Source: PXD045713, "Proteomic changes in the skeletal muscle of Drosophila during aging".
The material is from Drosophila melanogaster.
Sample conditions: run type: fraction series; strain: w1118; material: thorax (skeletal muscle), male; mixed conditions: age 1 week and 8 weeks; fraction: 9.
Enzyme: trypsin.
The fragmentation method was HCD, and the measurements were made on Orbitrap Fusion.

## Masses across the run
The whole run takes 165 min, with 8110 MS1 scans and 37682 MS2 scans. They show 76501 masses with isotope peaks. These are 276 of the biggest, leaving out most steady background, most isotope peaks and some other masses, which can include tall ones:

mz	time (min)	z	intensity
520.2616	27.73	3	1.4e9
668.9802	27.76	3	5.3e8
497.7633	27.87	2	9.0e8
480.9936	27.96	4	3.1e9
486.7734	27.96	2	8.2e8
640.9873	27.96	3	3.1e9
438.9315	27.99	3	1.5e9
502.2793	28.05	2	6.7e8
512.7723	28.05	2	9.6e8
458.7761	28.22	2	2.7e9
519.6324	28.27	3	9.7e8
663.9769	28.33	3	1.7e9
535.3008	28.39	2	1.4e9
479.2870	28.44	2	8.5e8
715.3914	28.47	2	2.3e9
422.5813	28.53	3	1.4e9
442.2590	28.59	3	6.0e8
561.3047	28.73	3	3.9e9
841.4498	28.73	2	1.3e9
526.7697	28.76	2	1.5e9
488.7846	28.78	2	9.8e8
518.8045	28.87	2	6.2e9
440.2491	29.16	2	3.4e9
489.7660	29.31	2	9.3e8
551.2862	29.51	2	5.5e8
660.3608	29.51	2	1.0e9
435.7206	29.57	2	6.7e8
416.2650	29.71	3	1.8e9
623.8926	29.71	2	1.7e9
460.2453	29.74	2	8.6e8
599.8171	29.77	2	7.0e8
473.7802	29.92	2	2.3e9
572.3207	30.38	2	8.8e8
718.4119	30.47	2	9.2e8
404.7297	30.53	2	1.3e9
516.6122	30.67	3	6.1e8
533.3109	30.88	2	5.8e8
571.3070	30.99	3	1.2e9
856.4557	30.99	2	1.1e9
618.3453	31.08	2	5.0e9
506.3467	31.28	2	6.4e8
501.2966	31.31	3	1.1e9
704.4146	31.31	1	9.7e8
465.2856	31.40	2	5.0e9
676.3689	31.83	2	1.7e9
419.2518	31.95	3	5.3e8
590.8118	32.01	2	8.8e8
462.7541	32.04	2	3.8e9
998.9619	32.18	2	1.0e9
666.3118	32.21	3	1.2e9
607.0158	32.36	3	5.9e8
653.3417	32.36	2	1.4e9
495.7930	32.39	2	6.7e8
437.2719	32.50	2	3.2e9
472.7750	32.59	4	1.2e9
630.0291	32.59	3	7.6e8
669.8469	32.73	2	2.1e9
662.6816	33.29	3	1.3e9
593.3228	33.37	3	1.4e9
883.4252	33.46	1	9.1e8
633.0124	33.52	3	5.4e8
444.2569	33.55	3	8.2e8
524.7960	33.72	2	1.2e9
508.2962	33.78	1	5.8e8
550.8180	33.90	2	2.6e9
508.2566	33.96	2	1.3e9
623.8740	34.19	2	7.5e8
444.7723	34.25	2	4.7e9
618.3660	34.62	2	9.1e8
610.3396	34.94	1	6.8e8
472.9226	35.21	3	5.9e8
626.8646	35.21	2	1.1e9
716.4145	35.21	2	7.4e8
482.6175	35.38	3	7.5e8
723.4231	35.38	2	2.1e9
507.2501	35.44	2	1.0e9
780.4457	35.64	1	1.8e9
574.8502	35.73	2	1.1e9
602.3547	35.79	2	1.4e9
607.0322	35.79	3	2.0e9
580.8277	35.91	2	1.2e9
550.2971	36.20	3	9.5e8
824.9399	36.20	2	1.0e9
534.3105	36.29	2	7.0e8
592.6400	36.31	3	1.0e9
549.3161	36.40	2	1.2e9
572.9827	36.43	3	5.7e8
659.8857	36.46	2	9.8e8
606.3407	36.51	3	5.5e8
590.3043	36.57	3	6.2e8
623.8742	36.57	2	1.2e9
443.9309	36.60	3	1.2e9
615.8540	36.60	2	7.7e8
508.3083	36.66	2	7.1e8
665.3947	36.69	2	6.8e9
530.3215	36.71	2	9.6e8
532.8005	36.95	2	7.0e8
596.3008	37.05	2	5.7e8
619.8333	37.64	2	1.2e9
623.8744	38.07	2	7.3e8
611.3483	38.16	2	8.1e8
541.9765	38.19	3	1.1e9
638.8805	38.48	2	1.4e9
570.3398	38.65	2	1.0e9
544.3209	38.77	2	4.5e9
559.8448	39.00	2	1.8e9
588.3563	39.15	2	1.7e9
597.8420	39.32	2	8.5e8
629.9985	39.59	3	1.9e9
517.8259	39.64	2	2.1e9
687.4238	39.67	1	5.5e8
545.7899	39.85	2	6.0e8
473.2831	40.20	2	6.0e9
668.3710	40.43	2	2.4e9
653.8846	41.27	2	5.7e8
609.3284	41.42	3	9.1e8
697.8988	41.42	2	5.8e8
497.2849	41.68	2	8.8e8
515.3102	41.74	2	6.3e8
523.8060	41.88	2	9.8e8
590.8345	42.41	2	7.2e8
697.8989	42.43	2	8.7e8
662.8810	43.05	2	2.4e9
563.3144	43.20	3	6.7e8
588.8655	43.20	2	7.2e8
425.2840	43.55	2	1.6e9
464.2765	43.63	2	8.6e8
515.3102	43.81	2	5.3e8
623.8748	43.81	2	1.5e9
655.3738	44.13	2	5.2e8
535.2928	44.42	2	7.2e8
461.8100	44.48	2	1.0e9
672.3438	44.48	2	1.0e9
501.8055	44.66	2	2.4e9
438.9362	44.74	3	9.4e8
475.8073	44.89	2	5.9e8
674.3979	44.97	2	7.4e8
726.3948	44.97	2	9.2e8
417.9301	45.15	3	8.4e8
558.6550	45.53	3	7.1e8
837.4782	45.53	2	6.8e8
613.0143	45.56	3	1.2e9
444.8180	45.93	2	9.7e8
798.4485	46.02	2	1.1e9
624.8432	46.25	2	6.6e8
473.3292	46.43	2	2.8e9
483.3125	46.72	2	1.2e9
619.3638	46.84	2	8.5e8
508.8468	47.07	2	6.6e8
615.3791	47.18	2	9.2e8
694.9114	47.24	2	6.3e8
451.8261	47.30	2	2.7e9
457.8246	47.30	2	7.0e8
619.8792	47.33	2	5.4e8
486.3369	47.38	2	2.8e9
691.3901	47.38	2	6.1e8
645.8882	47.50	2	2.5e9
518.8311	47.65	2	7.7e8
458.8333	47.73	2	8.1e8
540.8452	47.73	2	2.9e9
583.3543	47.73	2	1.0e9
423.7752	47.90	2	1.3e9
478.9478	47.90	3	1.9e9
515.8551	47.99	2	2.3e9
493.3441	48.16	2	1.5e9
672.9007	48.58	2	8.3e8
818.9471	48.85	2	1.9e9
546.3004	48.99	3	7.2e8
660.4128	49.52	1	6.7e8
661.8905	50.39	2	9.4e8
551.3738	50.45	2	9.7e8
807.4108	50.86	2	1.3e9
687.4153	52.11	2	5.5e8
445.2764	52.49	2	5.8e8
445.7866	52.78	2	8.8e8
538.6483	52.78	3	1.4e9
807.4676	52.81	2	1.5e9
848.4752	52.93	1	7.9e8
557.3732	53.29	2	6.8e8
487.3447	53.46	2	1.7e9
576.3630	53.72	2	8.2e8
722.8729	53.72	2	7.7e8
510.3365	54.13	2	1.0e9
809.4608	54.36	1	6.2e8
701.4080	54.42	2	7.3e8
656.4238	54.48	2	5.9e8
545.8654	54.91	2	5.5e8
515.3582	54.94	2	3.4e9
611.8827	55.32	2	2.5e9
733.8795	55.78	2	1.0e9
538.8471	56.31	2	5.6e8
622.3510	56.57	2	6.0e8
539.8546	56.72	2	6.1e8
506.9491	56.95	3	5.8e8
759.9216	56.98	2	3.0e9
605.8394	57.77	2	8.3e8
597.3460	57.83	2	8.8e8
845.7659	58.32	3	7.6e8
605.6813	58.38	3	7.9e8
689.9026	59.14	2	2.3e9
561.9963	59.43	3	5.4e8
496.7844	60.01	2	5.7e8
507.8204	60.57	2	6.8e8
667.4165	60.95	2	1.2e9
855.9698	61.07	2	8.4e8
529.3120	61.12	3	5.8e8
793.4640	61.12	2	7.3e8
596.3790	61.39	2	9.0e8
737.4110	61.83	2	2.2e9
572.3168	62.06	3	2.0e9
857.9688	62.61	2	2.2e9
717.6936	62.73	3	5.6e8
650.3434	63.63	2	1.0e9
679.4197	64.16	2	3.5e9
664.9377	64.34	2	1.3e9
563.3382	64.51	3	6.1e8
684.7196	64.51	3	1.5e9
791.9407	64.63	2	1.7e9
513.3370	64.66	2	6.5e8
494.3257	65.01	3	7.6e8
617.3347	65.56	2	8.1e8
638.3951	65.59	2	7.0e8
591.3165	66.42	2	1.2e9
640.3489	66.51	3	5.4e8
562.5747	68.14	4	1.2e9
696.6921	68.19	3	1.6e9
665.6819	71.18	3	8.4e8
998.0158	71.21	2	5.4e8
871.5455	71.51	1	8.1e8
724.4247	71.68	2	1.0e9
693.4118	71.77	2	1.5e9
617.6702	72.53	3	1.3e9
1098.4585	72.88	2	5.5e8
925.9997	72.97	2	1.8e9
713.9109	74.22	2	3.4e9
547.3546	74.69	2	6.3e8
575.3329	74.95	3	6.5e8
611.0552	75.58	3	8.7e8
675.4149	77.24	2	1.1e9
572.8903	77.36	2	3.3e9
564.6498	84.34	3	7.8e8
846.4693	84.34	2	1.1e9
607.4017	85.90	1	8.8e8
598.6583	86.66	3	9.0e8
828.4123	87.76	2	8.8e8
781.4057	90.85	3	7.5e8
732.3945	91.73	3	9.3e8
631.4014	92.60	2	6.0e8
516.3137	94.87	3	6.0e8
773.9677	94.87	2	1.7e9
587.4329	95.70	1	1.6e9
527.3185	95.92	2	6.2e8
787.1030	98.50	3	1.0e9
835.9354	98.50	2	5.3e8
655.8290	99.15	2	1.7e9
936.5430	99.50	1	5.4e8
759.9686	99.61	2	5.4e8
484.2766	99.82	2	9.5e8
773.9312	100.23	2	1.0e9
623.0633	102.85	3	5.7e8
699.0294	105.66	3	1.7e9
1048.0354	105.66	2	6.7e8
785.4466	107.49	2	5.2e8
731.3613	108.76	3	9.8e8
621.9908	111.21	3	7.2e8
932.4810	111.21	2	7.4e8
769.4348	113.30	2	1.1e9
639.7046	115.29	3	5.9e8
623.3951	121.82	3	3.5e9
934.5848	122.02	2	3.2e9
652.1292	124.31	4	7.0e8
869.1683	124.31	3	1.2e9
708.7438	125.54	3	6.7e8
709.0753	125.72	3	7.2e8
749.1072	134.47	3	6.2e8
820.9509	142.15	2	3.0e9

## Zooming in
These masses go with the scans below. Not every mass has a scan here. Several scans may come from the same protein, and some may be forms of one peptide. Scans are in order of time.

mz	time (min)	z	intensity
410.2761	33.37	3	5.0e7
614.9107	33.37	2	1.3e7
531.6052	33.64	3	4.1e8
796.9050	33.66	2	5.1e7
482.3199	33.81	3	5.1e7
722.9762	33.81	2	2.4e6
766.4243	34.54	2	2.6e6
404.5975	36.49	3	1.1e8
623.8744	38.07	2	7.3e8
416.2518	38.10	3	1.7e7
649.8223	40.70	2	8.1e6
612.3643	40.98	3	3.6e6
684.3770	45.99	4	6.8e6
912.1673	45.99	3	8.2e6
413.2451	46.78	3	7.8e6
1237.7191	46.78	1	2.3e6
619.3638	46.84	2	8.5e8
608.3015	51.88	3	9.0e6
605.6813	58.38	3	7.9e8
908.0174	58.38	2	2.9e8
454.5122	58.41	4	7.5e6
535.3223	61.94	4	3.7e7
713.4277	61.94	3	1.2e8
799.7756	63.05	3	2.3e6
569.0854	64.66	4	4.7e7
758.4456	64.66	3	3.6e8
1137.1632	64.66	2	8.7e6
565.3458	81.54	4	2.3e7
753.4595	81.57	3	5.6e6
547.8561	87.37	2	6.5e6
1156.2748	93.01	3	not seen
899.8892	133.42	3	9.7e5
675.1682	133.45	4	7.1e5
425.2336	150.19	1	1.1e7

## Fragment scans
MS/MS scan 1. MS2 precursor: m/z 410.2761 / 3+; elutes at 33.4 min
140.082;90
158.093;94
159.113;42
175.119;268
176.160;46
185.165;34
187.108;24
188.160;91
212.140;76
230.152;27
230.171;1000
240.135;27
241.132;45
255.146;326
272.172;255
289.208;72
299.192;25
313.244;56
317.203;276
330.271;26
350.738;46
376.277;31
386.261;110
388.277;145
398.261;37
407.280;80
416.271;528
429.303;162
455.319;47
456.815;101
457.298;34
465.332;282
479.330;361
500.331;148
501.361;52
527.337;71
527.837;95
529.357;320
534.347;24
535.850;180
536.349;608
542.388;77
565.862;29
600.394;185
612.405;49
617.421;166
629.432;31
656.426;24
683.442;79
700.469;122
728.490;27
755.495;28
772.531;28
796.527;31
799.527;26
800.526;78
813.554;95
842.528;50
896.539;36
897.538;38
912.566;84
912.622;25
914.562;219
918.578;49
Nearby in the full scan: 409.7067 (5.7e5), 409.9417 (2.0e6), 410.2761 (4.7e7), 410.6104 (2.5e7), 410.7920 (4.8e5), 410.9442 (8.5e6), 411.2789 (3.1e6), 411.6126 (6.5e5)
Annotation: {"y1": 175.119, "y2": 272.172, "y3": 629.432, "y4": 700.469, "y4++": 350.738, "y5": 813.554, "y5++": 407.280, "y6": 912.622, "y6++": 456.815, "b1": 317.203, "b2": 416.271, "b3": 529.357, "b4": 600.394, "b5++": 479.330, "y1-NH3": 158.093, "y2-NH3": 255.146, "y3-NH3": 612.405, "y4-NH3": 683.442, "y5-NH3": 796.527, "b2-H2O": 398.261, "a1": 289.208, "a2": 388.277, "a3": 501.361, "int AK[TMT6plex]": 429.303, "int K[TMT6plex]P": 455.319, "int IAK[TMT6plex]": 542.388, "intact tag": 230.171}
Candidate: [TMT6plex]-SVIAK[TMT6plex]PR
Confidence in the match: 0.99

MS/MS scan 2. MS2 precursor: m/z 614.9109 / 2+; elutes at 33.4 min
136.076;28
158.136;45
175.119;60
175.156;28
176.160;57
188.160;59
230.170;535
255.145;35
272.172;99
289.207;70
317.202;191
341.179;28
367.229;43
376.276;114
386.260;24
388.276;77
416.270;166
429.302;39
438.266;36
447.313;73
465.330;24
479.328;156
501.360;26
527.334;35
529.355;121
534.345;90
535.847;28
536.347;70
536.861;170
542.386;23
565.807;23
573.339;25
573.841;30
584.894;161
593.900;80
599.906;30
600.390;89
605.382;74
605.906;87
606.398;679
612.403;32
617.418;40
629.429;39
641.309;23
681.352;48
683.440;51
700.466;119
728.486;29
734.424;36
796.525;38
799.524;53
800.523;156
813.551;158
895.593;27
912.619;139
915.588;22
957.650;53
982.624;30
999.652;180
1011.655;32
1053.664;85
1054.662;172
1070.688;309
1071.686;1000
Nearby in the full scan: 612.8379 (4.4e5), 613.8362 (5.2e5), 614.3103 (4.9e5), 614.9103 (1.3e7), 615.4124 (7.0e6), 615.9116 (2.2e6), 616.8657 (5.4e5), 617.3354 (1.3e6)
Same neutral mass as scan 1, in a different charge state and at about the same time. Shared peaks include scan 1's b4, b5++, y1, y2, y3, y4, y5 and y6.
Annotation: {"y1": 175.119, "y2": 272.172, "y3": 629.429, "y4": 700.466, "y5": 813.551, "y6": 912.619, "b1": 317.202, "b2": 416.270, "b3": 529.355, "b4": 600.390, "b5": 957.650, "b5++": 479.328, "y2-NH3": 255.145, "y3-NH3": 612.403, "y4-NH3": 683.440, "y5-NH3": 796.525, "y6-NH3": 895.593, "a1": 289.207, "a2": 388.276, "a3": 501.360, "parent-H2O++": 605.906, "parent-NH3++": 606.398, "int IAK[TMT6plex]": 542.386, "intact tag": 230.170}
Candidate: [TMT6plex]-SVIAK[TMT6plex]PR
Confidence in the match: 0.99

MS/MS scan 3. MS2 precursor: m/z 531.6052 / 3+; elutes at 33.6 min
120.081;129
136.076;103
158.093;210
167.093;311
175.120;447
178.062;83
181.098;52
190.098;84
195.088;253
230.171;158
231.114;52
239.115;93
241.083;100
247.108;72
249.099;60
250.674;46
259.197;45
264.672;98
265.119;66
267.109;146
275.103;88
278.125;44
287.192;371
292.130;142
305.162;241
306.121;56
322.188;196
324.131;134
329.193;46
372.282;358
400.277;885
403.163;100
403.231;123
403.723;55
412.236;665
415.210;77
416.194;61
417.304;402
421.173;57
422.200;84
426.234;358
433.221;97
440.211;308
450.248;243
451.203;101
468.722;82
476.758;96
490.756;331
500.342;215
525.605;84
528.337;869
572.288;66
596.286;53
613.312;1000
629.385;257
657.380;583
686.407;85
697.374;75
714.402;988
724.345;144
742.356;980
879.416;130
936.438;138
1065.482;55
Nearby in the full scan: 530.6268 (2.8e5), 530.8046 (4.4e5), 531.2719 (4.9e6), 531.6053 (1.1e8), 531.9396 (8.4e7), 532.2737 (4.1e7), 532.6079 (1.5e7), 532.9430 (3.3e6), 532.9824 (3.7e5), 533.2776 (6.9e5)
Annotation: {"y1": 175.120, "y2": 322.188, "y3": 450.248, "y4": 613.312, "y5": 742.356, "y6": 879.416, "y6++": 440.211, "y7": 936.438, "y7++": 468.722, "y8": 1065.482, "b1": 287.192, "b2": 400.277, "b3": 528.337, "b4": 657.380, "b5": 714.402, "b6++": 426.234, "b7++": 490.756, "b8++": 572.288, "y1-NH3": 158.093, "y2-NH3": 305.162, "y3-NH3": 433.221, "y4-NH3": 596.286, "y5-H2O": 724.345, "b5-NH3": 697.374, "a1": 259.197, "a2": 372.282, "a3": 500.342, "a4": 629.385, "a5": 686.407, "parent-H2O+++": 525.605, "int GH-CO": 167.093, "int GH": 195.088, "int HE-CO": 239.115, "int HE-H2O": 249.099, "int HE": 267.109, "int YQ": 292.130, "int EGH-H2O": 306.121, "int EGH": 324.131, "int EYQ-H2O": 403.163, "int EYQ": 421.173, "imm F": 120.081, "imm Y": 136.076, "intact tag": 230.171}
Candidate: [TMT6plex]-GLQEGHEYQFR
Confidence in the match: 0.99

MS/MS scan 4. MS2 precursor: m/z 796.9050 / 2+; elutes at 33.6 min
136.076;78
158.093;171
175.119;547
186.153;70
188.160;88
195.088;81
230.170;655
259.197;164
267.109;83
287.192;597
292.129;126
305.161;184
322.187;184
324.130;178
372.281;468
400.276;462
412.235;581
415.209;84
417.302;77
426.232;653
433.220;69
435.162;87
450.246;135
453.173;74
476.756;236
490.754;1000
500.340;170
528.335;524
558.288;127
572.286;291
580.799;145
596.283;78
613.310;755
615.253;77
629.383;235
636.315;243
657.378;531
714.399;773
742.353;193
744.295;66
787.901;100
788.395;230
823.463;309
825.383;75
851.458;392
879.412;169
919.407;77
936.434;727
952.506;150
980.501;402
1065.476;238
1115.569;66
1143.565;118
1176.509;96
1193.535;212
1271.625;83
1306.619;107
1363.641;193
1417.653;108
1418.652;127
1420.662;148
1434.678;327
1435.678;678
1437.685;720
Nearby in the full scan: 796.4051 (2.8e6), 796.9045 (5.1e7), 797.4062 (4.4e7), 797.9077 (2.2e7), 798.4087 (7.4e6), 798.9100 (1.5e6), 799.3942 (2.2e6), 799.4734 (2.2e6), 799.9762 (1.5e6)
Same neutral mass as scan 3, at another charge and at about the same time. The peaks in common include scan 3's y1, y2, y3, y4, y5, y6, y7 and y8.
Annotation: {"y1": 175.119, "y2": 322.187, "y3": 450.246, "y4": 613.310, "y5": 742.353, "y6": 879.412, "y7": 936.434, "y8": 1065.476, "y9": 1193.535, "y10": 1306.619, "b1": 287.192, "b2": 400.276, "b3": 528.335, "b4": 657.378, "b5": 714.399, "b6": 851.458, "b6++": 426.232, "b7": 980.501, "b7++": 490.754, "b8": 1143.565, "b8++": 572.286, "b9": 1271.625, "b9++": 636.315, "y1-NH3": 158.093, "y2-NH3": 305.161, "y3-NH3": 433.220, "y4-NH3": 596.283, "y7-NH3": 919.407, "y9-NH3": 1176.509, "a1": 259.197, "a2": 372.281, "a3": 500.340, "a4": 629.383, "a6": 823.463, "a7": 952.506, "a8": 1115.569, "parent-H2O++": 787.901, "parent-NH3++": 788.395, "int GH": 195.088, "int HE": 267.109, "int YQ": 292.129, "int EGH": 324.130, "int EGHE": 453.173, "imm Y": 136.076, "intact tag": 230.170}
Candidate: [TMT6plex]-GLQEGHEYQFR
Confidence in the match: 0.99

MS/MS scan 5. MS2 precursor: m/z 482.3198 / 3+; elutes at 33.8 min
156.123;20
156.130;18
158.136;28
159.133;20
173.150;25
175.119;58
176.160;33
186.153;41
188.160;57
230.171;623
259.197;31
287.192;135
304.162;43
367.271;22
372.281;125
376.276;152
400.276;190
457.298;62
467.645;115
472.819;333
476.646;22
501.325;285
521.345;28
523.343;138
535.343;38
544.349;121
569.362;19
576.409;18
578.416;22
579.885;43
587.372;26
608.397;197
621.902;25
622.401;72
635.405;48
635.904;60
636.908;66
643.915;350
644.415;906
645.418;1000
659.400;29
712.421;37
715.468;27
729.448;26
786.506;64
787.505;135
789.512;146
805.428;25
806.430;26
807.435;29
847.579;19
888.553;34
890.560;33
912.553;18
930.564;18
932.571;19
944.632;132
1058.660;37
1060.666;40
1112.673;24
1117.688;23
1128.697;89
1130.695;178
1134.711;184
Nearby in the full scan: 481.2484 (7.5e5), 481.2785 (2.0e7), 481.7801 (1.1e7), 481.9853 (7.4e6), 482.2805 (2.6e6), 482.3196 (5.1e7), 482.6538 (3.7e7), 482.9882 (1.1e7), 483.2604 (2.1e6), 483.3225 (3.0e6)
Annotation: {"y1": 376.276, "y2++": 367.271, "y3": 847.579, "y4": 944.632, "y4++": 472.819, "y5++": 523.343, "y6++": 579.885, "b1": 287.192, "b2": 400.276, "b3": 501.325, "b5": 712.421, "b6++": 535.343, "a1": 259.197, "a2": 372.281, "parent-NH3+++": 476.646, "int PNK[TMT6plex]": 569.362, "intact tag": 230.171}
Candidate: [TMT6plex]-GLTPNK[TMT6plex]K[TMT6plex]
Confidence in the match: 0.99

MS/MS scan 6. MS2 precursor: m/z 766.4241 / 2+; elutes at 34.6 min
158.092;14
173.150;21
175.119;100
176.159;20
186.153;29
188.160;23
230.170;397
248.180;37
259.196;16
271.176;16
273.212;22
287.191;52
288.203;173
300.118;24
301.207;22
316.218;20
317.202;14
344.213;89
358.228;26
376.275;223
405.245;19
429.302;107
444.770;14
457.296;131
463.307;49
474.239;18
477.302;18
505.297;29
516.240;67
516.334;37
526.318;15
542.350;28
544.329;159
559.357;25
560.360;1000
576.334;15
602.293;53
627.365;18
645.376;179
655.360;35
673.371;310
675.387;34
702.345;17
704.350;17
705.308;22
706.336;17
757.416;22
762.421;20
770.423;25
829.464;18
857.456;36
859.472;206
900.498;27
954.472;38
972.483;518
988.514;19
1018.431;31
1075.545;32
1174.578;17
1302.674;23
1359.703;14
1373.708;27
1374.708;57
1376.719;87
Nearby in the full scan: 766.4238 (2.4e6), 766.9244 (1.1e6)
Annotation: {"y1": 376.275, "y2": 463.307, "y3": 560.360, "y4": 675.387, "y5": 762.421, "y6": 859.472, "y7": 988.514, "y8": 1075.545, "b1": 287.191, "b2": 344.213, "b3": 457.296, "b4": 544.329, "b5": 673.371, "b6": 770.423, "b7": 857.456, "b8": 972.483, "y3-H2O": 542.350, "b4-H2O": 526.318, "b5-H2O": 655.360, "b8-H2O": 954.472, "a1": 259.196, "a2": 316.218, "a3": 429.302, "a4": 516.334, "a5": 645.376, "a7": 829.464, "parent-H2O++": 757.416, "int PSD": 300.118, "intact tag": 230.170}
Candidate: [TMT6plex]-GGLSEPSDPSK[TMT6plex]
Confidence in the match: 0.99

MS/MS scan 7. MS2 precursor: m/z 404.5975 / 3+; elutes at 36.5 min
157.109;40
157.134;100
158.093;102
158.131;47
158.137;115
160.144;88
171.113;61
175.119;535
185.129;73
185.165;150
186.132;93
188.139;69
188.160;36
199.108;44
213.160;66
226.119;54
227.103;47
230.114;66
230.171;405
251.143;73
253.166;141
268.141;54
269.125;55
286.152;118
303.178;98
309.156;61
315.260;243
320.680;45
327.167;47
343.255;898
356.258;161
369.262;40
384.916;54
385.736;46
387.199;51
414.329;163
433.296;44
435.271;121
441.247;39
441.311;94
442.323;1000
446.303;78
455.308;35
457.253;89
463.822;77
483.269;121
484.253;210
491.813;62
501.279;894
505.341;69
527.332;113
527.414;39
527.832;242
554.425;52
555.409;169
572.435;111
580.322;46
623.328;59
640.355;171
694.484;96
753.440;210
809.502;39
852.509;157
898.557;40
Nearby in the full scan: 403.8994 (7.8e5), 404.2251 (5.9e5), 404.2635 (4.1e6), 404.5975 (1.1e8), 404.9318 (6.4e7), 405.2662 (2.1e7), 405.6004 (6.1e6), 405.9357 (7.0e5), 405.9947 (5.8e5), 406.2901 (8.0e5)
Annotation: {"y1": 175.119, "y2": 303.178, "y4": 501.279, "y4++": 251.143, "y6++": 385.736, "y7++": 435.271, "b1": 343.255, "b2": 442.323, "b3": 555.409, "b4++": 356.258, "b6++": 455.308, "y1-H2O": 157.109, "y1-NH3": 158.093, "y2-NH3": 286.152, "y3-NH3": 387.199, "y4-H2O": 483.269, "y4-NH3": 484.253, "y5-NH3": 640.355, "y5-NH3++": 320.680, "y6-NH3": 753.440, "y7-NH3": 852.509, "b4-NH3": 694.484, "b6-H2O++": 446.303, "a1": 315.260, "a2": 414.329, "a3": 527.414, "int PT-CO": 171.113, "int VI-CO": 185.165, "int PT": 199.108, "int VI": 213.160, "int TQ": 230.114, "int PTQ-H2O": 309.156, "int PTQ": 327.167, "int VIR": 369.262, "intact tag": 230.171}
Candidate: [TMT6plex]-LVIRPTQR
Confidence in the match: 0.99

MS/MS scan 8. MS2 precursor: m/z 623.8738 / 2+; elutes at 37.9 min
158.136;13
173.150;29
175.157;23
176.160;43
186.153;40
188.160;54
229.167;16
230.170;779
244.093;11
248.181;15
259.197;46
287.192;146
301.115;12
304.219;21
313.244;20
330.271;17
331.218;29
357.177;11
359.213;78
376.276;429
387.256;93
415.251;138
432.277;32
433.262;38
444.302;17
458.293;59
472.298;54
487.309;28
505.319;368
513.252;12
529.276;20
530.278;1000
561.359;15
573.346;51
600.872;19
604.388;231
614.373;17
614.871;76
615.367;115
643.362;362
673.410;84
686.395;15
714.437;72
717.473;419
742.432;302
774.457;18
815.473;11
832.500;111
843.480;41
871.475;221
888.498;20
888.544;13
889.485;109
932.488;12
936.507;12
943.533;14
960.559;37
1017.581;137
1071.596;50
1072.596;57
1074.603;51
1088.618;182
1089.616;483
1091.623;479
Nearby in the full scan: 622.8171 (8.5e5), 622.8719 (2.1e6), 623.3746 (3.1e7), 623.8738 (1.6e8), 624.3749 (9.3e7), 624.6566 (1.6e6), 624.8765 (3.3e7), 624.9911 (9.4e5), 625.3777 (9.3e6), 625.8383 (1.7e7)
Annotation: {"y1": 376.276, "y2": 505.319, "y3": 604.388, "y4": 717.473, "y5": 832.500, "y6": 960.559, "b1": 287.192, "b2": 415.251, "b3": 530.278, "b4": 643.362, "b5": 742.432, "b6": 871.475, "y2-H2O": 487.309, "y5-NH3": 815.473, "y6-NH3": 943.533, "b3-NH3": 513.252, "a1": 259.197, "a2": 387.256, "a5": 714.437, "a6": 843.480, "parent-H2O++": 614.871, "parent-NH3++": 615.367, "int QD": 244.093, "int QDL": 357.177, "intact tag": 230.170}
Candidate: [TMT6plex]-GQDLVEK[TMT6plex]
Confidence in the match: 0.99

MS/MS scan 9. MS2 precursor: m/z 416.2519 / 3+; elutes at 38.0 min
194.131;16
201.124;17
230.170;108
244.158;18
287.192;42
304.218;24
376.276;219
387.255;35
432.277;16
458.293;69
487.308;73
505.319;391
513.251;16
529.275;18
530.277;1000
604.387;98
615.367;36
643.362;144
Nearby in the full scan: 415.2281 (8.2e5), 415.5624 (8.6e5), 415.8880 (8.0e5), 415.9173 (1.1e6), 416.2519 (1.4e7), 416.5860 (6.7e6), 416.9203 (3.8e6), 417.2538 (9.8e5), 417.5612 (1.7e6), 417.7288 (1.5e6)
Same neutral mass as scan 8, at another charge and at about the same time. The peaks in common include that scan's b1, b3, b4, y1, y2 and y3.
Annotation: {"y1": 376.276, "y2": 505.319, "y3": 604.387, "b1": 287.192, "b3": 530.277, "b4": 643.362, "y2-H2O": 487.308, "y2-H2O++": 244.158, "b3-NH3": 513.251, "a2": 387.255, "a4": 615.367, "intact tag": 230.170}
Candidate: [TMT6plex]-GQDLVEK[TMT6plex]
Confidence in the match: 0.99

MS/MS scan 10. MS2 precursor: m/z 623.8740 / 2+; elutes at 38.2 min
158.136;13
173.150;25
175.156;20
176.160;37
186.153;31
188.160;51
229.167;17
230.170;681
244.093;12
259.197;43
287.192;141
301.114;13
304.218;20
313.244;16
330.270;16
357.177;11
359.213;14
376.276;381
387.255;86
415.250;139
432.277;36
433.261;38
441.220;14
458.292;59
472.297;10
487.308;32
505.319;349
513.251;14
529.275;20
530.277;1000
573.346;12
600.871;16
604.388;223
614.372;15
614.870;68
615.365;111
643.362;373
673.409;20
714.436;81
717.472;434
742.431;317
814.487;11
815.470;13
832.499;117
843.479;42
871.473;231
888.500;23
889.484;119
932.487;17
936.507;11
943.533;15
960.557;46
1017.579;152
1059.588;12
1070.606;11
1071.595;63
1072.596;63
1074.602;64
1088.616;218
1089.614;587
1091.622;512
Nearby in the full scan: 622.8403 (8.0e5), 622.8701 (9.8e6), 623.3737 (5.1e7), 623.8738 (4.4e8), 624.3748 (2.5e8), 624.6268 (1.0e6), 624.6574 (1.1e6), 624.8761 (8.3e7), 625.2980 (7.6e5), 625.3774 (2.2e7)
The same precursor as scan 8 and at about the same time. Recurring here: scan 8's b5, b6, y1, y2, y3, y4, y5 and y6.
Annotation: {"y1": 376.276, "y2": 505.319, "y3": 604.388, "y4": 717.472, "y5": 832.499, "y6": 960.557, "b1": 287.192, "b2": 415.250, "b3": 530.277, "b4": 643.362, "b5": 742.431, "b6": 871.473, "y2-H2O": 487.308, "y5-H2O": 814.487, "y5-NH3": 815.470, "y6-NH3": 943.533, "b3-NH3": 513.251, "a1": 259.197, "a2": 387.255, "a5": 714.436, "a6": 843.479, "parent-H2O++": 614.870, "parent-NH3++": 615.365, "int QD": 244.093, "int QDL": 357.177, "intact tag": 230.170}
Candidate: [TMT6plex]-GQDLVEK[TMT6plex]
Confidence in the match: 0.99

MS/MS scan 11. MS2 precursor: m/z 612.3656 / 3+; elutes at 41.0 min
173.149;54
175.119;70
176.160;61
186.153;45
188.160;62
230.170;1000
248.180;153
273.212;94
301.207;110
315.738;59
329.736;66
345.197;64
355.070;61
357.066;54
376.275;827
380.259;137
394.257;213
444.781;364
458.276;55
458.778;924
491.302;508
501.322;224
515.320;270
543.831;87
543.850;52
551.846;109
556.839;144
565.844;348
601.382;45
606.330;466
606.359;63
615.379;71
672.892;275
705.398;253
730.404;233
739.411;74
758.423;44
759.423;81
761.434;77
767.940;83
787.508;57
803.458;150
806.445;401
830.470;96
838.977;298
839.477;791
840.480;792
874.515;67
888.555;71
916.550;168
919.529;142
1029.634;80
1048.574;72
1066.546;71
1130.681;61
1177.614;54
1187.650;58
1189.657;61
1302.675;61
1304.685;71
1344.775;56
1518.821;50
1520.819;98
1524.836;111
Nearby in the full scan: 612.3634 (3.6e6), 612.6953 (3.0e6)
Annotation: {"y1": 376.275, "y2": 491.302, "y3": 606.330, "y4": 705.398, "y5": 806.445, "y6": 919.529, "y7": 1048.574, "y8": 1177.614, "y9++": 767.940, "b1": 301.207, "b2++": 329.736, "b3": 787.508, "b3++": 394.257, "b4": 916.550, "b4++": 458.778, "b5": 1029.634, "b5++": 515.320, "b6": 1130.681, "b6++": 565.844, "b7++": 615.379, "b8": 1344.775, "b8++": 672.892, "b9++": 730.404, "y9-NH3++": 759.423, "b6-H2O++": 556.839, "a1": 273.212, "a4": 888.555, "parent-H2O+++": 606.359, "intact tag": 230.170}
Candidate: [TMT6plex]-AK[TMT6plex]EEITVDDK[TMT6plex]
Confidence in the match: 0.99

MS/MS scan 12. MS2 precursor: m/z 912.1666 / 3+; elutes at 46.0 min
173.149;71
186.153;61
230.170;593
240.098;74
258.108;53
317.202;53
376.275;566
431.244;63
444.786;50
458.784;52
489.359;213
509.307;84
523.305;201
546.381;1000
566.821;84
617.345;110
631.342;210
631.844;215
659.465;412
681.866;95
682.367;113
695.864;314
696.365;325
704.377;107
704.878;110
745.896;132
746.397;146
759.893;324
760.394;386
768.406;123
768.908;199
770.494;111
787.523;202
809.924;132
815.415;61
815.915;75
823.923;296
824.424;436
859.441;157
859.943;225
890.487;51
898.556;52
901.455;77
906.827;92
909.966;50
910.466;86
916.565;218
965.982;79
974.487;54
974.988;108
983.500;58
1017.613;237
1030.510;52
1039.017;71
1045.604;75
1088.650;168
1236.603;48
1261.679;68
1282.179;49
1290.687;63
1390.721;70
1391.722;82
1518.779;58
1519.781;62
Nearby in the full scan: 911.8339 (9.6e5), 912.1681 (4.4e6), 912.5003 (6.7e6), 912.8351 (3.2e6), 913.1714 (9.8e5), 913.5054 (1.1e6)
Annotation: {"y1": 376.275, "y2": 489.359, "y3": 546.381, "y4": 659.465, "y5": 787.523, "y7": 1017.613, "y7++": 509.307, "y8": 1088.650, "b1": 317.202, "b2": 431.244, "b4": 916.565, "b4++": 458.784, "b5": 1045.604, "b5++": 523.305, "b6++": 566.821, "b7": 1261.679, "b7++": 631.342, "b8": 1390.721, "b8++": 695.864, "b9": 1518.779, "b9++": 759.893, "b10++": 823.923, "b11++": 859.441, "b12++": 909.966, "b13++": 974.487, "b3-H2O": 770.494, "b4-H2O": 898.556, "b10-NH3++": 815.415, "b12-NH3++": 901.455, "b13-NH3++": 965.982, "int QE-H2O": 240.098, "int QE": 258.108, "intact tag": 230.170, "b7++ isotope": 631.844, "b8++ isotope": 696.365, "b9++ isotope": 760.394, "b10-NH3++ isotope": 815.915, "b10++ isotope": 824.424, "b11++ isotope": 859.943, "b12++ isotope": 910.466, "b13++ isotope": 974.988, "b8 isotope": 1391.722, "b9 isotope": 1519.781}
Candidate: [TMT6plex]-SNK[TMT6plex]QESEEQQATEQIGLK[TMT6plex]
Confidence in the match: 0.99

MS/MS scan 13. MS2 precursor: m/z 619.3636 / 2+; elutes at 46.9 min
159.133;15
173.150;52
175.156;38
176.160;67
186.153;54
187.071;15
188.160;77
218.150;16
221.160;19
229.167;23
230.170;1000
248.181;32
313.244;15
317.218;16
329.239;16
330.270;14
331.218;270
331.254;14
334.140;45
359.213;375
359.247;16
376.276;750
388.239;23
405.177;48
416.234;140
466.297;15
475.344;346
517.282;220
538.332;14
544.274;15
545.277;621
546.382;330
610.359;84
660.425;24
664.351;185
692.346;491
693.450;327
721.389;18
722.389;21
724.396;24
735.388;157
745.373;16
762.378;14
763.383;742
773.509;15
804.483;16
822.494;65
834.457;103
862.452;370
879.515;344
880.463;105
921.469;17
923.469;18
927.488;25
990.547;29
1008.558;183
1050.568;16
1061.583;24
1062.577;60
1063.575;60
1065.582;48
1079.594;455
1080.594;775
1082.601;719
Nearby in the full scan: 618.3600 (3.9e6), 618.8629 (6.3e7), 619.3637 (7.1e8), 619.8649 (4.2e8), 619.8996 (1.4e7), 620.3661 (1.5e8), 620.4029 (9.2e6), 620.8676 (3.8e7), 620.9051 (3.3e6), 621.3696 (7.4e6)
Annotation: {"y1": 376.276, "y2": 475.344, "y3": 546.382, "y4": 693.450, "y5": 822.494, "y6": 879.515, "b1": 359.213, "b2": 416.234, "b3": 545.277, "b4": 692.346, "b5": 763.383, "b6": 862.452, "y1-NH3": 359.247, "y5-H2O": 804.483, "b5-H2O": 745.373, "a1": 331.218, "a2": 388.239, "a3": 517.282, "a4": 664.351, "a5": 735.388, "a6": 834.457, "parent-H2O++": 610.359, "int GE": 187.071, "int GEF": 334.140, "int GEFA": 405.177, "intact tag": 230.170}
Candidate: [TMT6plex]-EGEFAVK[TMT6plex]
Confidence in the match: 0.99

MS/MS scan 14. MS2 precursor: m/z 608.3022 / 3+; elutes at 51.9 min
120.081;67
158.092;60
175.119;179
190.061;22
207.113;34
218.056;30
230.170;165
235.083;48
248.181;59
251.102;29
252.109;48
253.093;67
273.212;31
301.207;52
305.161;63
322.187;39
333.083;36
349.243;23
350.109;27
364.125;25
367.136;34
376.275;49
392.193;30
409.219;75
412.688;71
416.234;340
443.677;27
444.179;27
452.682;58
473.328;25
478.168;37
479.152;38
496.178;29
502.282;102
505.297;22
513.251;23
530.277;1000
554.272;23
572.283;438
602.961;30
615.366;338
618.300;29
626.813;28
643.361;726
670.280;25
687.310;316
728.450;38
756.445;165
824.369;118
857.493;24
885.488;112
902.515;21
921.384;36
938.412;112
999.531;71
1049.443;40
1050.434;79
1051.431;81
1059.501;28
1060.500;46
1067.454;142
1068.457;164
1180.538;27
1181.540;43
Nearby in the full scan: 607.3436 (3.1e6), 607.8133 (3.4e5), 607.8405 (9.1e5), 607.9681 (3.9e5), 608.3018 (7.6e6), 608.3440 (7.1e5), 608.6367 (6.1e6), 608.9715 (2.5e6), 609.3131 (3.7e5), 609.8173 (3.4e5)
Annotation: {"y1": 175.119, "y2": 322.187, "y3": 409.219, "y4": 572.283, "y5": 687.310, "y6": 824.369, "y6++": 412.688, "y7": 938.412, "y8": 1067.454, "y9": 1180.538, "b1": 301.207, "b2": 416.234, "b3": 530.277, "b4": 643.361, "b5": 756.445, "b6": 885.488, "b7": 999.531, "y1-NH3": 158.092, "y2-NH3": 305.161, "y3-NH3": 392.193, "y4-H2O": 554.272, "y5-NH3": 670.280, "y7-NH3": 921.384, "y8-H2O": 1049.443, "y8-NH3": 1050.434, "b3-NH3": 513.251, "a1": 273.212, "a3": 502.282, "a4": 615.366, "a5": 728.450, "a6": 857.493, "int YS": 251.102, "int NH": 252.109, "int HD": 253.093, "int NHD": 367.136, "int ENHD": 496.178, "imm F": 120.081, "intact tag": 230.170, "y8-NH3 isotope": 1051.431, "y8 isotope": 1068.457}
Candidate: [TMT6plex]-ADNLIENHDYSFR
Confidence in the match: 0.99

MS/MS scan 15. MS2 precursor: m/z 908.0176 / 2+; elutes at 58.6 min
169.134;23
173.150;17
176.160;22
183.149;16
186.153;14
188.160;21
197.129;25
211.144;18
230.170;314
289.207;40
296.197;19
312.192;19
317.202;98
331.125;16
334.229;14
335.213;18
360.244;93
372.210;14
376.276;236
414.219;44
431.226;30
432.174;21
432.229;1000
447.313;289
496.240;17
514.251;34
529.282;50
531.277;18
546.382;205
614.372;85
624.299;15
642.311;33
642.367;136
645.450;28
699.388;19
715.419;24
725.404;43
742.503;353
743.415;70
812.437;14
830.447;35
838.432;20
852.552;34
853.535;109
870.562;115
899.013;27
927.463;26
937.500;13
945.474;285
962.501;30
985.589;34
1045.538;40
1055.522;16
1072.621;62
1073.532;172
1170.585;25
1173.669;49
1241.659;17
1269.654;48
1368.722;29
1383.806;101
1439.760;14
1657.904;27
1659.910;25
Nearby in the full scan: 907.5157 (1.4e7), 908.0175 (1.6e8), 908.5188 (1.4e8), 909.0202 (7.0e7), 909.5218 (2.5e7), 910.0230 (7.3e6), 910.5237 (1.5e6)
Annotation: {"y1": 376.276, "y2": 447.313, "y3": 546.382, "y4": 645.450, "y5": 742.503, "y6": 870.562, "y7": 985.589, "y8": 1072.621, "y9": 1173.669, "y11": 1383.806, "b1": 317.202, "b2": 432.229, "b3": 529.282, "b4": 642.367, "b5": 743.415, "b6": 830.447, "b7": 945.474, "b8": 1073.532, "b9": 1170.585, "b10": 1269.654, "b11": 1368.722, "b12": 1439.760, "y6-NH3": 853.535, "b2-H2O": 414.219, "b5-H2O": 725.404, "b6-H2O": 812.437, "b7-H2O": 927.463, "b8-H2O": 1055.522, "a1": 289.207, "a4": 614.372, "a5": 715.419, "a8": 1045.538, "a10": 1241.659, "parent-H2O++": 899.013, "int PV-CO": 169.134, "int PL-CO": 183.149, "int PV": 197.129, "int PL": 211.144, "int PVV": 296.197, "int PLT": 312.192, "int SDQ": 331.125, "int TSDQ": 432.174, "int PLTSD": 514.251, "int PLTSDQ": 642.311, "intact tag": 230.170}
Candidate: [TMT6plex]-SDPLTSDQPVVAK[TMT6plex]
Confidence in the match: 0.99

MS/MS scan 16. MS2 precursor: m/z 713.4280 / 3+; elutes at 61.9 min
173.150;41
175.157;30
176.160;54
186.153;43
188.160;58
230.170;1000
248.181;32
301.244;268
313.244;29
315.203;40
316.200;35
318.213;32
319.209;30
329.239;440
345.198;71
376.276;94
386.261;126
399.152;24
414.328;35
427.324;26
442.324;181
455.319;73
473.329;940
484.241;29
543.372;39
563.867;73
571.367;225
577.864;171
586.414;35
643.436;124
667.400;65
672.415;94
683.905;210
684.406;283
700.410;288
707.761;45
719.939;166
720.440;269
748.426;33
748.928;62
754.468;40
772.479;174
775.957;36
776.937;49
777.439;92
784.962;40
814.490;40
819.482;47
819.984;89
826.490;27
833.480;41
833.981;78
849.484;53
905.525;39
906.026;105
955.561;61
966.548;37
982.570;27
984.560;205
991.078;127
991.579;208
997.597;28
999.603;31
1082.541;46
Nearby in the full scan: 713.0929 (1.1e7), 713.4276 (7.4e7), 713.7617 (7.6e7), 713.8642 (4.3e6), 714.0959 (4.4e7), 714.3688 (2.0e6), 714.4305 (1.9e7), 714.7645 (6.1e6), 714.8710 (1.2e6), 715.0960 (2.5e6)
Annotation: {"y1": 376.276, "y2": 473.329, "y3": 586.414, "y4": 643.436, "y5": 772.479, "y7": 984.560, "y9++": 719.939, "y12++": 905.525, "b1": 329.239, "b2": 442.324, "b3": 571.367, "b4": 700.410, "b6++": 577.864, "b8++": 683.905, "b9++": 748.426, "b10++": 776.937, "b11++": 833.480, "y2-H2O": 455.319, "y5-H2O": 754.468, "y7-H2O": 966.548, "a1": 301.244, "a2": 414.328, "a3": 543.372, "a4": 672.415, "parent-NH3+++": 707.761, "int PDEG": 399.152, "int PK[TMT6plex]PD": 667.400, "intact tag": 230.170, "b8++ isotope": 684.406, "y9++ isotope": 720.440, "b11++ isotope": 833.981}
Candidate: [TMT6plex]-VIEEPK[TMT6plex]PDEGLPK[TMT6plex]
Confidence in the match: 0.99

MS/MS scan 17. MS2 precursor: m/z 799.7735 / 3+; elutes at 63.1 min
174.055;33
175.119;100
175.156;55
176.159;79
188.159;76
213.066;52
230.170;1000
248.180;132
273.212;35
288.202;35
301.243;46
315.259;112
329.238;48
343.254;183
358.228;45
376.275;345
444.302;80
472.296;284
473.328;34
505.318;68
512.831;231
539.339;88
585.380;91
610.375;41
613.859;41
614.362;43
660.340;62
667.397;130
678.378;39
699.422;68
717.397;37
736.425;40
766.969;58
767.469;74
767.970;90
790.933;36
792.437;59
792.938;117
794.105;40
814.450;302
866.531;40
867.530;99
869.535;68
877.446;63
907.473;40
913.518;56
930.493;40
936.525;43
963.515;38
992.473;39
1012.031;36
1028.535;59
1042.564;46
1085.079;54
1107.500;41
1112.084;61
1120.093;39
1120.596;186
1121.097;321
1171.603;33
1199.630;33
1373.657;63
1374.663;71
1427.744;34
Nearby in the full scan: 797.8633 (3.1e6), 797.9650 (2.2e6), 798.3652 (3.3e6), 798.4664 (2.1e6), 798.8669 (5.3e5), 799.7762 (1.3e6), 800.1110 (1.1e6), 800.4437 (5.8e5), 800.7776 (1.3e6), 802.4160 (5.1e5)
Annotation: {"y1": 376.275, "y2": 539.339, "y3": 610.375, "y4": 667.397, "y5++": 512.831, "y7++": 613.859, "y8++": 678.378, "y10++": 792.437, "y13++": 963.515, "b1": 343.254, "b2": 472.296, "b3": 585.380, "b4": 699.422, "b5": 814.450, "b6": 913.518, "b7": 1042.564, "b8": 1171.603, "b10": 1373.657, "a1": 315.259, "a2": 444.302, "parent-NH3+++": 794.105, "intact tag": 230.170, "y7++ isotope": 614.362, "b10 isotope": 1374.663}
Candidate: [TMT6plex]-LEINDVEESDK[TMT6plex]GAYK[TMT6plex]
Confidence in the match: 0.99

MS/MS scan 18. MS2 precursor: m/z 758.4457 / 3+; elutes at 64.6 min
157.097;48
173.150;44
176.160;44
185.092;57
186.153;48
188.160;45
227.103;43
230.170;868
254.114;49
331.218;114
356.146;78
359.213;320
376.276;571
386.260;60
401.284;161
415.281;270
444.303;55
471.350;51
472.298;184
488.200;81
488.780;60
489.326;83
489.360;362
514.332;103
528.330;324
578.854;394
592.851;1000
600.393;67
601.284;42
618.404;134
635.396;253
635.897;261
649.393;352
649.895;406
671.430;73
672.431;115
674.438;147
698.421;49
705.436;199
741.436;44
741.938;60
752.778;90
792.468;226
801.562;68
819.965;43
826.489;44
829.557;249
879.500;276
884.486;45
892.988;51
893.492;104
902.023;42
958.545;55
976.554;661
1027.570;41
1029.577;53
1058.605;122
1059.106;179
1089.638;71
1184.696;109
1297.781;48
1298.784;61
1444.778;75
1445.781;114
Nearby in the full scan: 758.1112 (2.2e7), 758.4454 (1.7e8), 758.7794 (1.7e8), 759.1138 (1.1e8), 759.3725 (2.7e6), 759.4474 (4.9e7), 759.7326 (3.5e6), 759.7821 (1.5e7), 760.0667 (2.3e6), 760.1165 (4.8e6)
Annotation: {"y1": 376.276, "y2": 489.360, "y3": 618.404, "y4": 705.436, "y5": 792.468, "y6": 879.500, "y7": 976.554, "y7++": 488.780, "y8": 1089.638, "y11": 1444.778, "b1": 359.213, "b2": 472.298, "b3": 829.557, "b3++": 415.281, "b5++": 528.330, "b6": 1184.696, "b6++": 592.851, "b7": 1297.781, "b7++": 649.393, "b9++": 741.436, "b12++": 892.988, "y2-H2O": 471.350, "y3-H2O": 600.393, "y7-H2O": 958.545, "a1": 331.218, "a2": 444.303, "a3": 801.562, "parent-NH3+++": 752.778, "int PS-CO": 157.097, "int PS": 185.092, "int PE": 227.103, "int PEE": 356.146, "int PSSSE": 488.200, "int PSSSEI": 601.284, "intact tag": 230.170, "b7++ isotope": 649.895, "b9++ isotope": 741.938, "b12++ isotope": 893.492, "b7 isotope": 1298.784, "y11 isotope": 1445.781}
Candidate: [TMT6plex]-ELK[TMT6plex]PEELPSSSEIK[TMT6plex]
Confidence in the match: 0.99

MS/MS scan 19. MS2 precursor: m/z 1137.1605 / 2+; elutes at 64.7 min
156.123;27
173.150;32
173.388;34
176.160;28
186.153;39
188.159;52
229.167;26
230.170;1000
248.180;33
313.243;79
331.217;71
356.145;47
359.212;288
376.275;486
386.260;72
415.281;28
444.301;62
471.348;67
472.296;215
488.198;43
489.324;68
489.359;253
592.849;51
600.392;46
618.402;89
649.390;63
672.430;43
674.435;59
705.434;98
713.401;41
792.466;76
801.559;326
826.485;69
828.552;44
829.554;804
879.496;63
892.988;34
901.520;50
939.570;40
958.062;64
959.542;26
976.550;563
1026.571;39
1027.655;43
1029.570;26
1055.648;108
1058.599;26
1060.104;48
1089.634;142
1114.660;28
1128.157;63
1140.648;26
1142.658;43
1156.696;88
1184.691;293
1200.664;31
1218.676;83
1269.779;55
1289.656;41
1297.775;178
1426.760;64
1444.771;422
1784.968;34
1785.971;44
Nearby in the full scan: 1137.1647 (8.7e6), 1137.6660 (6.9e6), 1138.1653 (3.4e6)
Same neutral mass as scan 18, at another charge and at about the same time. Shared peaks include scan 18's y2, y3, y4, y5, y6, y7, y8 and y11.
Annotation: {"y1": 376.275, "y2": 489.359, "y3": 618.402, "y4": 705.434, "y5": 792.466, "y6": 879.496, "y7": 976.550, "y8": 1089.634, "y9": 1218.676, "y11": 1444.771, "y12++": 901.520, "y13++": 958.062, "b1": 359.212, "b2": 472.296, "b3": 829.554, "b5": 1055.648, "b6": 1184.691, "b7": 1297.775, "b7++": 649.390, "b12": 1784.968, "b12++": 892.988, "y2-H2O": 471.348, "y3-H2O": 600.392, "y9-H2O": 1200.664, "y11-H2O": 1426.760, "a1": 331.217, "a2": 444.301, "a3": 801.559, "a5": 1027.655, "a6": 1156.696, "a7": 1269.779, "parent-H2O++": 1128.157, "int PEE": 356.145, "int PSSSE": 488.198, "int K[TMT6plex]PEE": 713.401, "intact tag": 230.170, "b12 isotope": 1785.971}
Candidate: [TMT6plex]-ELK[TMT6plex]PEELPSSSEIK[TMT6plex]
Confidence in the match: 0.99

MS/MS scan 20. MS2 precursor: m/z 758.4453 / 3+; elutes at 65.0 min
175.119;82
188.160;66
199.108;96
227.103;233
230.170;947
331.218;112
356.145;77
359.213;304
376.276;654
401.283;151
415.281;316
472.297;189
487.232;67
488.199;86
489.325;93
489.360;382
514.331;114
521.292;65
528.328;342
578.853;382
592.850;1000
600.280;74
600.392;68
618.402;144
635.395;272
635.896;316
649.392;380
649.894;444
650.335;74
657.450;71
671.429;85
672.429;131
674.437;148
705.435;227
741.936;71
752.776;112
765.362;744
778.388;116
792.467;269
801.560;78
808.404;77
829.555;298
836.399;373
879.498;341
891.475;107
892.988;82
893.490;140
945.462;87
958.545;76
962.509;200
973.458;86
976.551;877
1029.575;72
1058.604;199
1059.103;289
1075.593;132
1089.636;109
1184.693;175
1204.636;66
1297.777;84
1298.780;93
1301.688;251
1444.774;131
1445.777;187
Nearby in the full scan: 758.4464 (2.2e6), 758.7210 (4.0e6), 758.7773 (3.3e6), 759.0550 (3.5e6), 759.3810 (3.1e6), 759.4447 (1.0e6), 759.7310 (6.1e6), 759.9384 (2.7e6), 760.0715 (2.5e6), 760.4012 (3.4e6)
The same precursor as scan 18 and at about the same time. Shared peaks include scan 18's y2, y3, y4, y5, y6, y7, y8 and y11.
Annotation: {"y1": 376.276, "y2": 489.360, "y3": 618.402, "y4": 705.435, "y5": 792.467, "y6": 879.498, "y7": 976.551, "y8": 1089.636, "y11": 1444.774, "b1": 359.213, "b2": 472.297, "b3": 829.555, "b3++": 415.281, "b5++": 528.328, "b6": 1184.693, "b6++": 592.850, "b7": 1297.777, "b7++": 649.392, "b12++": 892.988, "y3-H2O": 600.392, "y7-H2O": 958.545, "a1": 331.218, "a3": 801.560, "parent-NH3+++": 752.776, "int PE-CO": 199.108, "int PE": 227.103, "int PEE": 356.145, "int PSSSE": 488.199, "intact tag": 230.170, "b7++ isotope": 649.894, "b12++ isotope": 893.490, "b7 isotope": 1298.780, "y11 isotope": 1445.777}
Candidate: [TMT6plex]-ELK[TMT6plex]PEELPSSSEIK[TMT6plex]
Confidence in the match: 0.99

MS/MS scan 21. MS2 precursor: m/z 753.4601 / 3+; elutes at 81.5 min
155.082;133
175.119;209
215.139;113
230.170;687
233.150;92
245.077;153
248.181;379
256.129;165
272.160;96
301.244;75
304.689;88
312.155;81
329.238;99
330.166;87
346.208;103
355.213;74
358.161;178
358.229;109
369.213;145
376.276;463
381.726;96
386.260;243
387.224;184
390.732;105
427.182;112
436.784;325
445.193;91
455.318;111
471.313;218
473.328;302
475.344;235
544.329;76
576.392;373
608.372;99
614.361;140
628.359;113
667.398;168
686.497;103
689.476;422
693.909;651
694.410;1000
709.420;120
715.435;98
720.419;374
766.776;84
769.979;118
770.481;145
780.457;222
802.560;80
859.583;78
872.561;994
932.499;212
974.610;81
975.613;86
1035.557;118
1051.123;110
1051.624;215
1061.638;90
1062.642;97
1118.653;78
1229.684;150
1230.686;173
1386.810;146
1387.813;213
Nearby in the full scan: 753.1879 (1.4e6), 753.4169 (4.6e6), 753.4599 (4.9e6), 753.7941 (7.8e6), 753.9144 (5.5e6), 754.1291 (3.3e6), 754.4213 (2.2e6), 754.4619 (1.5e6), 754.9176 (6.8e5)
Annotation: {"y1": 175.119, "y5": 720.419, "y7": 932.499, "y9": 1386.810, "y9++": 693.909, "b1": 329.238, "b2": 686.497, "b4": 872.561, "b4++": 436.784, "b8++": 769.979, "a1": 301.244, "int PDV": 312.155, "int K[TMT6plex]AD": 544.329, "int DPK[TMT6plex]P": 667.398, "intact tag": 230.170, "y9++ isotope": 694.410, "b8++ isotope": 770.481, "y9 isotope": 1387.813}
Candidate: [TMT6plex]-VK[TMT6plex]ADPK[TMT6plex]PDVIWFR
Confidence in the match: 0.99

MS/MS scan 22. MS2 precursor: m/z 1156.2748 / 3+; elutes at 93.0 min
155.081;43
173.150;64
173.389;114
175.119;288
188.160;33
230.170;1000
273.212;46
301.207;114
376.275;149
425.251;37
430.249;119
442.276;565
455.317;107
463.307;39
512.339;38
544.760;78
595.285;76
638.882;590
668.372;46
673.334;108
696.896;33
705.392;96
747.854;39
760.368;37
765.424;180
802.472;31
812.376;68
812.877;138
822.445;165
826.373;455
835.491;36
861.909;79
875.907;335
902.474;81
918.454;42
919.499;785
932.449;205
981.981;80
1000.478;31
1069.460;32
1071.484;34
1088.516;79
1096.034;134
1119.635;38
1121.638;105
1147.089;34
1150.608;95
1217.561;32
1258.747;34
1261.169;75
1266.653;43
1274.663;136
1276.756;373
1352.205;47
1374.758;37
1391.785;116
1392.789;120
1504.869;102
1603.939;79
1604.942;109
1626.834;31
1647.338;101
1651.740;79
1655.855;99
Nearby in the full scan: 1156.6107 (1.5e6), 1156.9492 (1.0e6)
Annotation: {"y1": 175.119, "y4": 442.276, "y6": 668.372, "y7": 765.424, "y8": 822.445, "y9": 919.499, "y10": 1276.756, "y10++": 638.882, "y11": 1391.785, "y12": 1504.869, "y13": 1603.939, "y13++": 802.472, "b1": 301.207, "b2": 430.249, "b4": 673.334, "b5": 760.368, "b8": 1088.516, "b8++": 544.760, "b9": 1217.561, "b13": 1651.740, "b13++": 826.373, "b14++": 875.907, "b15++": 932.449, "b16++": 981.981, "b18++": 1096.034, "b19++": 1274.663, "y4-NH3": 425.251, "y9-NH3": 902.474, "y10-H2O": 1258.747, "y11-NH3": 1374.758, "b8-NH3": 1071.484, "a1": 273.212, "parent-NH3+++": 1150.608, "int PG": 155.081, "int K[TMT6plex]P": 455.317, "int K[TMT6plex]PG": 512.339, "intact tag": 230.170, "y11 isotope": 1392.789, "y13 isotope": 1604.942}
Candidate: [TMT6plex]-AENESGRDEASFEVIVLDK[TMT6plex]PGPPEGPLR
Confidence in the match: 0.99

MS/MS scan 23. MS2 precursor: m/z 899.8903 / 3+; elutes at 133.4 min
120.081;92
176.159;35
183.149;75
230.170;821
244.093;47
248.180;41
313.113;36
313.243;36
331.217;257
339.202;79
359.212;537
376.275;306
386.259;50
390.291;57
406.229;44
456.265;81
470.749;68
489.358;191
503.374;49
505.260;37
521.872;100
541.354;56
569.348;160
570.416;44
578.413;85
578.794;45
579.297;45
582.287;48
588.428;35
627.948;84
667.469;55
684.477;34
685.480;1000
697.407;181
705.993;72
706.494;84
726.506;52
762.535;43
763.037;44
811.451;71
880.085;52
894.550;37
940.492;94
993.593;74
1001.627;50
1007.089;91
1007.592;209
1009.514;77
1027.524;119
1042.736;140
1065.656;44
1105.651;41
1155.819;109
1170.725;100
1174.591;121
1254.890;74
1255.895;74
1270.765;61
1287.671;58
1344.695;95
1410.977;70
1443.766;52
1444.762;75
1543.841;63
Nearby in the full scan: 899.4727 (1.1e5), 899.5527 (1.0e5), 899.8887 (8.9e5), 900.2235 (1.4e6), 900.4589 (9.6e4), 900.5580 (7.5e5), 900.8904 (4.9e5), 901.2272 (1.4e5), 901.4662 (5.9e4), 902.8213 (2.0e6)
Annotation: {"y1": 376.275, "y2": 489.358, "y3": 588.428, "y4": 685.480, "y5": 1042.736, "y5++": 521.872, "y6": 1155.819, "y6++": 578.413, "y7": 1254.890, "y7++": 627.948, "y9": 1410.977, "y9++": 705.993, "y10++": 762.535, "b1": 359.212, "b2": 456.265, "b3": 569.348, "b4": 697.407, "b5": 811.451, "b6": 940.492, "b7": 1027.524, "b8": 1174.591, "b9": 1287.671, "b10": 1344.695, "b11": 1443.766, "b14++": 1007.089, "y3-H2O": 570.416, "y4-H2O": 667.469, "b7-H2O": 1009.514, "a1": 331.217, "a3": 541.354, "int NE": 244.093, "int PIQ": 339.202, "int PIQNE": 582.287, "imm F": 120.081, "intact tag": 230.170, "y9++ isotope": 706.494, "y10++ isotope": 763.037, "b14++ isotope": 1007.592, "y7 isotope": 1255.895, "b11 isotope": 1444.762}
Candidate: [TMT6plex]-EPIQNESFLGVVLK[TMT6plex]PVIK[TMT6plex]
Confidence in the match: 0.99

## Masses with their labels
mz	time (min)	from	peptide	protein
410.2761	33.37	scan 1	[TMT6plex]-SVIAK[TMT6plex]PR	Bent, isoform F (D1YSG0)
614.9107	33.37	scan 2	[TMT6plex]-SVIAK[TMT6plex]PR	Bent, isoform F (D1YSG0)
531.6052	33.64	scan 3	[TMT6plex]-GLQEGHEYQFR	Bent, isoform F (D1YSG0)
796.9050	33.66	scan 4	[TMT6plex]-GLQEGHEYQFR	Bent, isoform F (D1YSG0)
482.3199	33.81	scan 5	[TMT6plex]-GLTPNK[TMT6plex]K[TMT6plex]	Bent, isoform F (D1YSG0)
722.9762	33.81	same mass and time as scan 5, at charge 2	[TMT6plex]-GLTPNK[TMT6plex]K[TMT6plex]	Bent, isoform F (D1YSG0)
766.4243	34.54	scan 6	[TMT6plex]-GGLSEPSDPSK[TMT6plex]	Bent, isoform F (D1YSG0)
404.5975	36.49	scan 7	[TMT6plex]-LVIRPTQR	Bent, isoform F (D1YSG0)
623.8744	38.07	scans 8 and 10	[TMT6plex]-GQDLVEK[TMT6plex]	Bent, isoform F (D1YSG0)
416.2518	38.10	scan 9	[TMT6plex]-GQDLVEK[TMT6plex]	Bent, isoform F (D1YSG0)
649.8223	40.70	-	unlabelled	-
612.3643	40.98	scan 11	[TMT6plex]-AK[TMT6plex]EEITVDDK[TMT6plex]	Bent, isoform F (D1YSG0)
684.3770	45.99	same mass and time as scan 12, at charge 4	[TMT6plex]-SNK[TMT6plex]QESEEQQATEQIGLK[TMT6plex]	Bent, isoform F (D1YSG0)
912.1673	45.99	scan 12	[TMT6plex]-SNK[TMT6plex]QESEEQQATEQIGLK[TMT6plex]	Bent, isoform F (D1YSG0)
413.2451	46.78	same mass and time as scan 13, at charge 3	[TMT6plex]-EGEFAVK[TMT6plex]	Bent, isoform F (D1YSG0)
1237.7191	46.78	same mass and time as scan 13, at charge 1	[TMT6plex]-EGEFAVK[TMT6plex]	Bent, isoform F (D1YSG0)
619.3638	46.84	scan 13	[TMT6plex]-EGEFAVK[TMT6plex]	Bent, isoform F (D1YSG0)
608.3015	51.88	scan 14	[TMT6plex]-ADNLIENHDYSFR	Bent, isoform F (D1YSG0)
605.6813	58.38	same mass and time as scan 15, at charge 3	[TMT6plex]-SDPLTSDQPVVAK[TMT6plex]	Bent, isoform F (D1YSG0)
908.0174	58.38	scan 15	[TMT6plex]-SDPLTSDQPVVAK[TMT6plex]	Bent, isoform F (D1YSG0)
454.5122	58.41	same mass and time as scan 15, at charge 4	[TMT6plex]-SDPLTSDQPVVAK[TMT6plex]	Bent, isoform F (D1YSG0)
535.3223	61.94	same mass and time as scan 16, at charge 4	[TMT6plex]-VIEEPK[TMT6plex]PDEGLPK[TMT6plex]	Bent, isoform F (D1YSG0)
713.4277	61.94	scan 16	[TMT6plex]-VIEEPK[TMT6plex]PDEGLPK[TMT6plex]	Bent, isoform F (D1YSG0)
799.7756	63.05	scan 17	[TMT6plex]-LEINDVEESDK[TMT6plex]GAYK[TMT6plex]	Bent, isoform F (D1YSG0)
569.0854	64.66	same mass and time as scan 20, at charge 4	[TMT6plex]-ELK[TMT6plex]PEELPSSSEIK[TMT6plex]	Bent, isoform F (D1YSG0)
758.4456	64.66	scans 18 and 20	[TMT6plex]-ELK[TMT6plex]PEELPSSSEIK[TMT6plex]	Bent, isoform F (D1YSG0)
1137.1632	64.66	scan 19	[TMT6plex]-ELK[TMT6plex]PEELPSSSEIK[TMT6plex]	Bent, isoform F (D1YSG0)
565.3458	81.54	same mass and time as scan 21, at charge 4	[TMT6plex]-VK[TMT6plex]ADPK[TMT6plex]PDVIWFR	Bent, isoform F (D1YSG0)
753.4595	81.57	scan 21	[TMT6plex]-VK[TMT6plex]ADPK[TMT6plex]PDVIWFR	Bent, isoform F (D1YSG0)
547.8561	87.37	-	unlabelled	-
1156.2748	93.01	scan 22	[TMT6plex]-AENESGRDEASFEVIVLDK[TMT6plex]PGPPEGPLR	Bent, isoform F (D1YSG0)
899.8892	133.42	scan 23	[TMT6plex]-EPIQNESFLGVVLK[TMT6plex]PVIK[TMT6plex]	Bent, isoform F (D1YSG0)
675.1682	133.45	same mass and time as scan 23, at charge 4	[TMT6plex]-EPIQNESFLGVVLK[TMT6plex]PVIK[TMT6plex]	Bent, isoform F (D1YSG0)
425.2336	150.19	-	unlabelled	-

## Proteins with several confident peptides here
- Scans 1, 2, 3, 4, 5, 6, 7, 8, 9, 10, 11, 12, 13, 14, 15, 16, 17, 18, 19, 20, 21, 22 and 23: 17 peptides of Bent, isoform F (bt, D1YSG0). These scans cover residues 474-480, 566-578, 695-716, 971-988, 1015-1024, 1088-1100, 1271-1288, 2463-2469, 2942-2955, 3063-3073, 3785-3791, 4166-4193, 4664-4674, 4743-4750, 5430-5442 and 6044-6056 of its 8933 residues.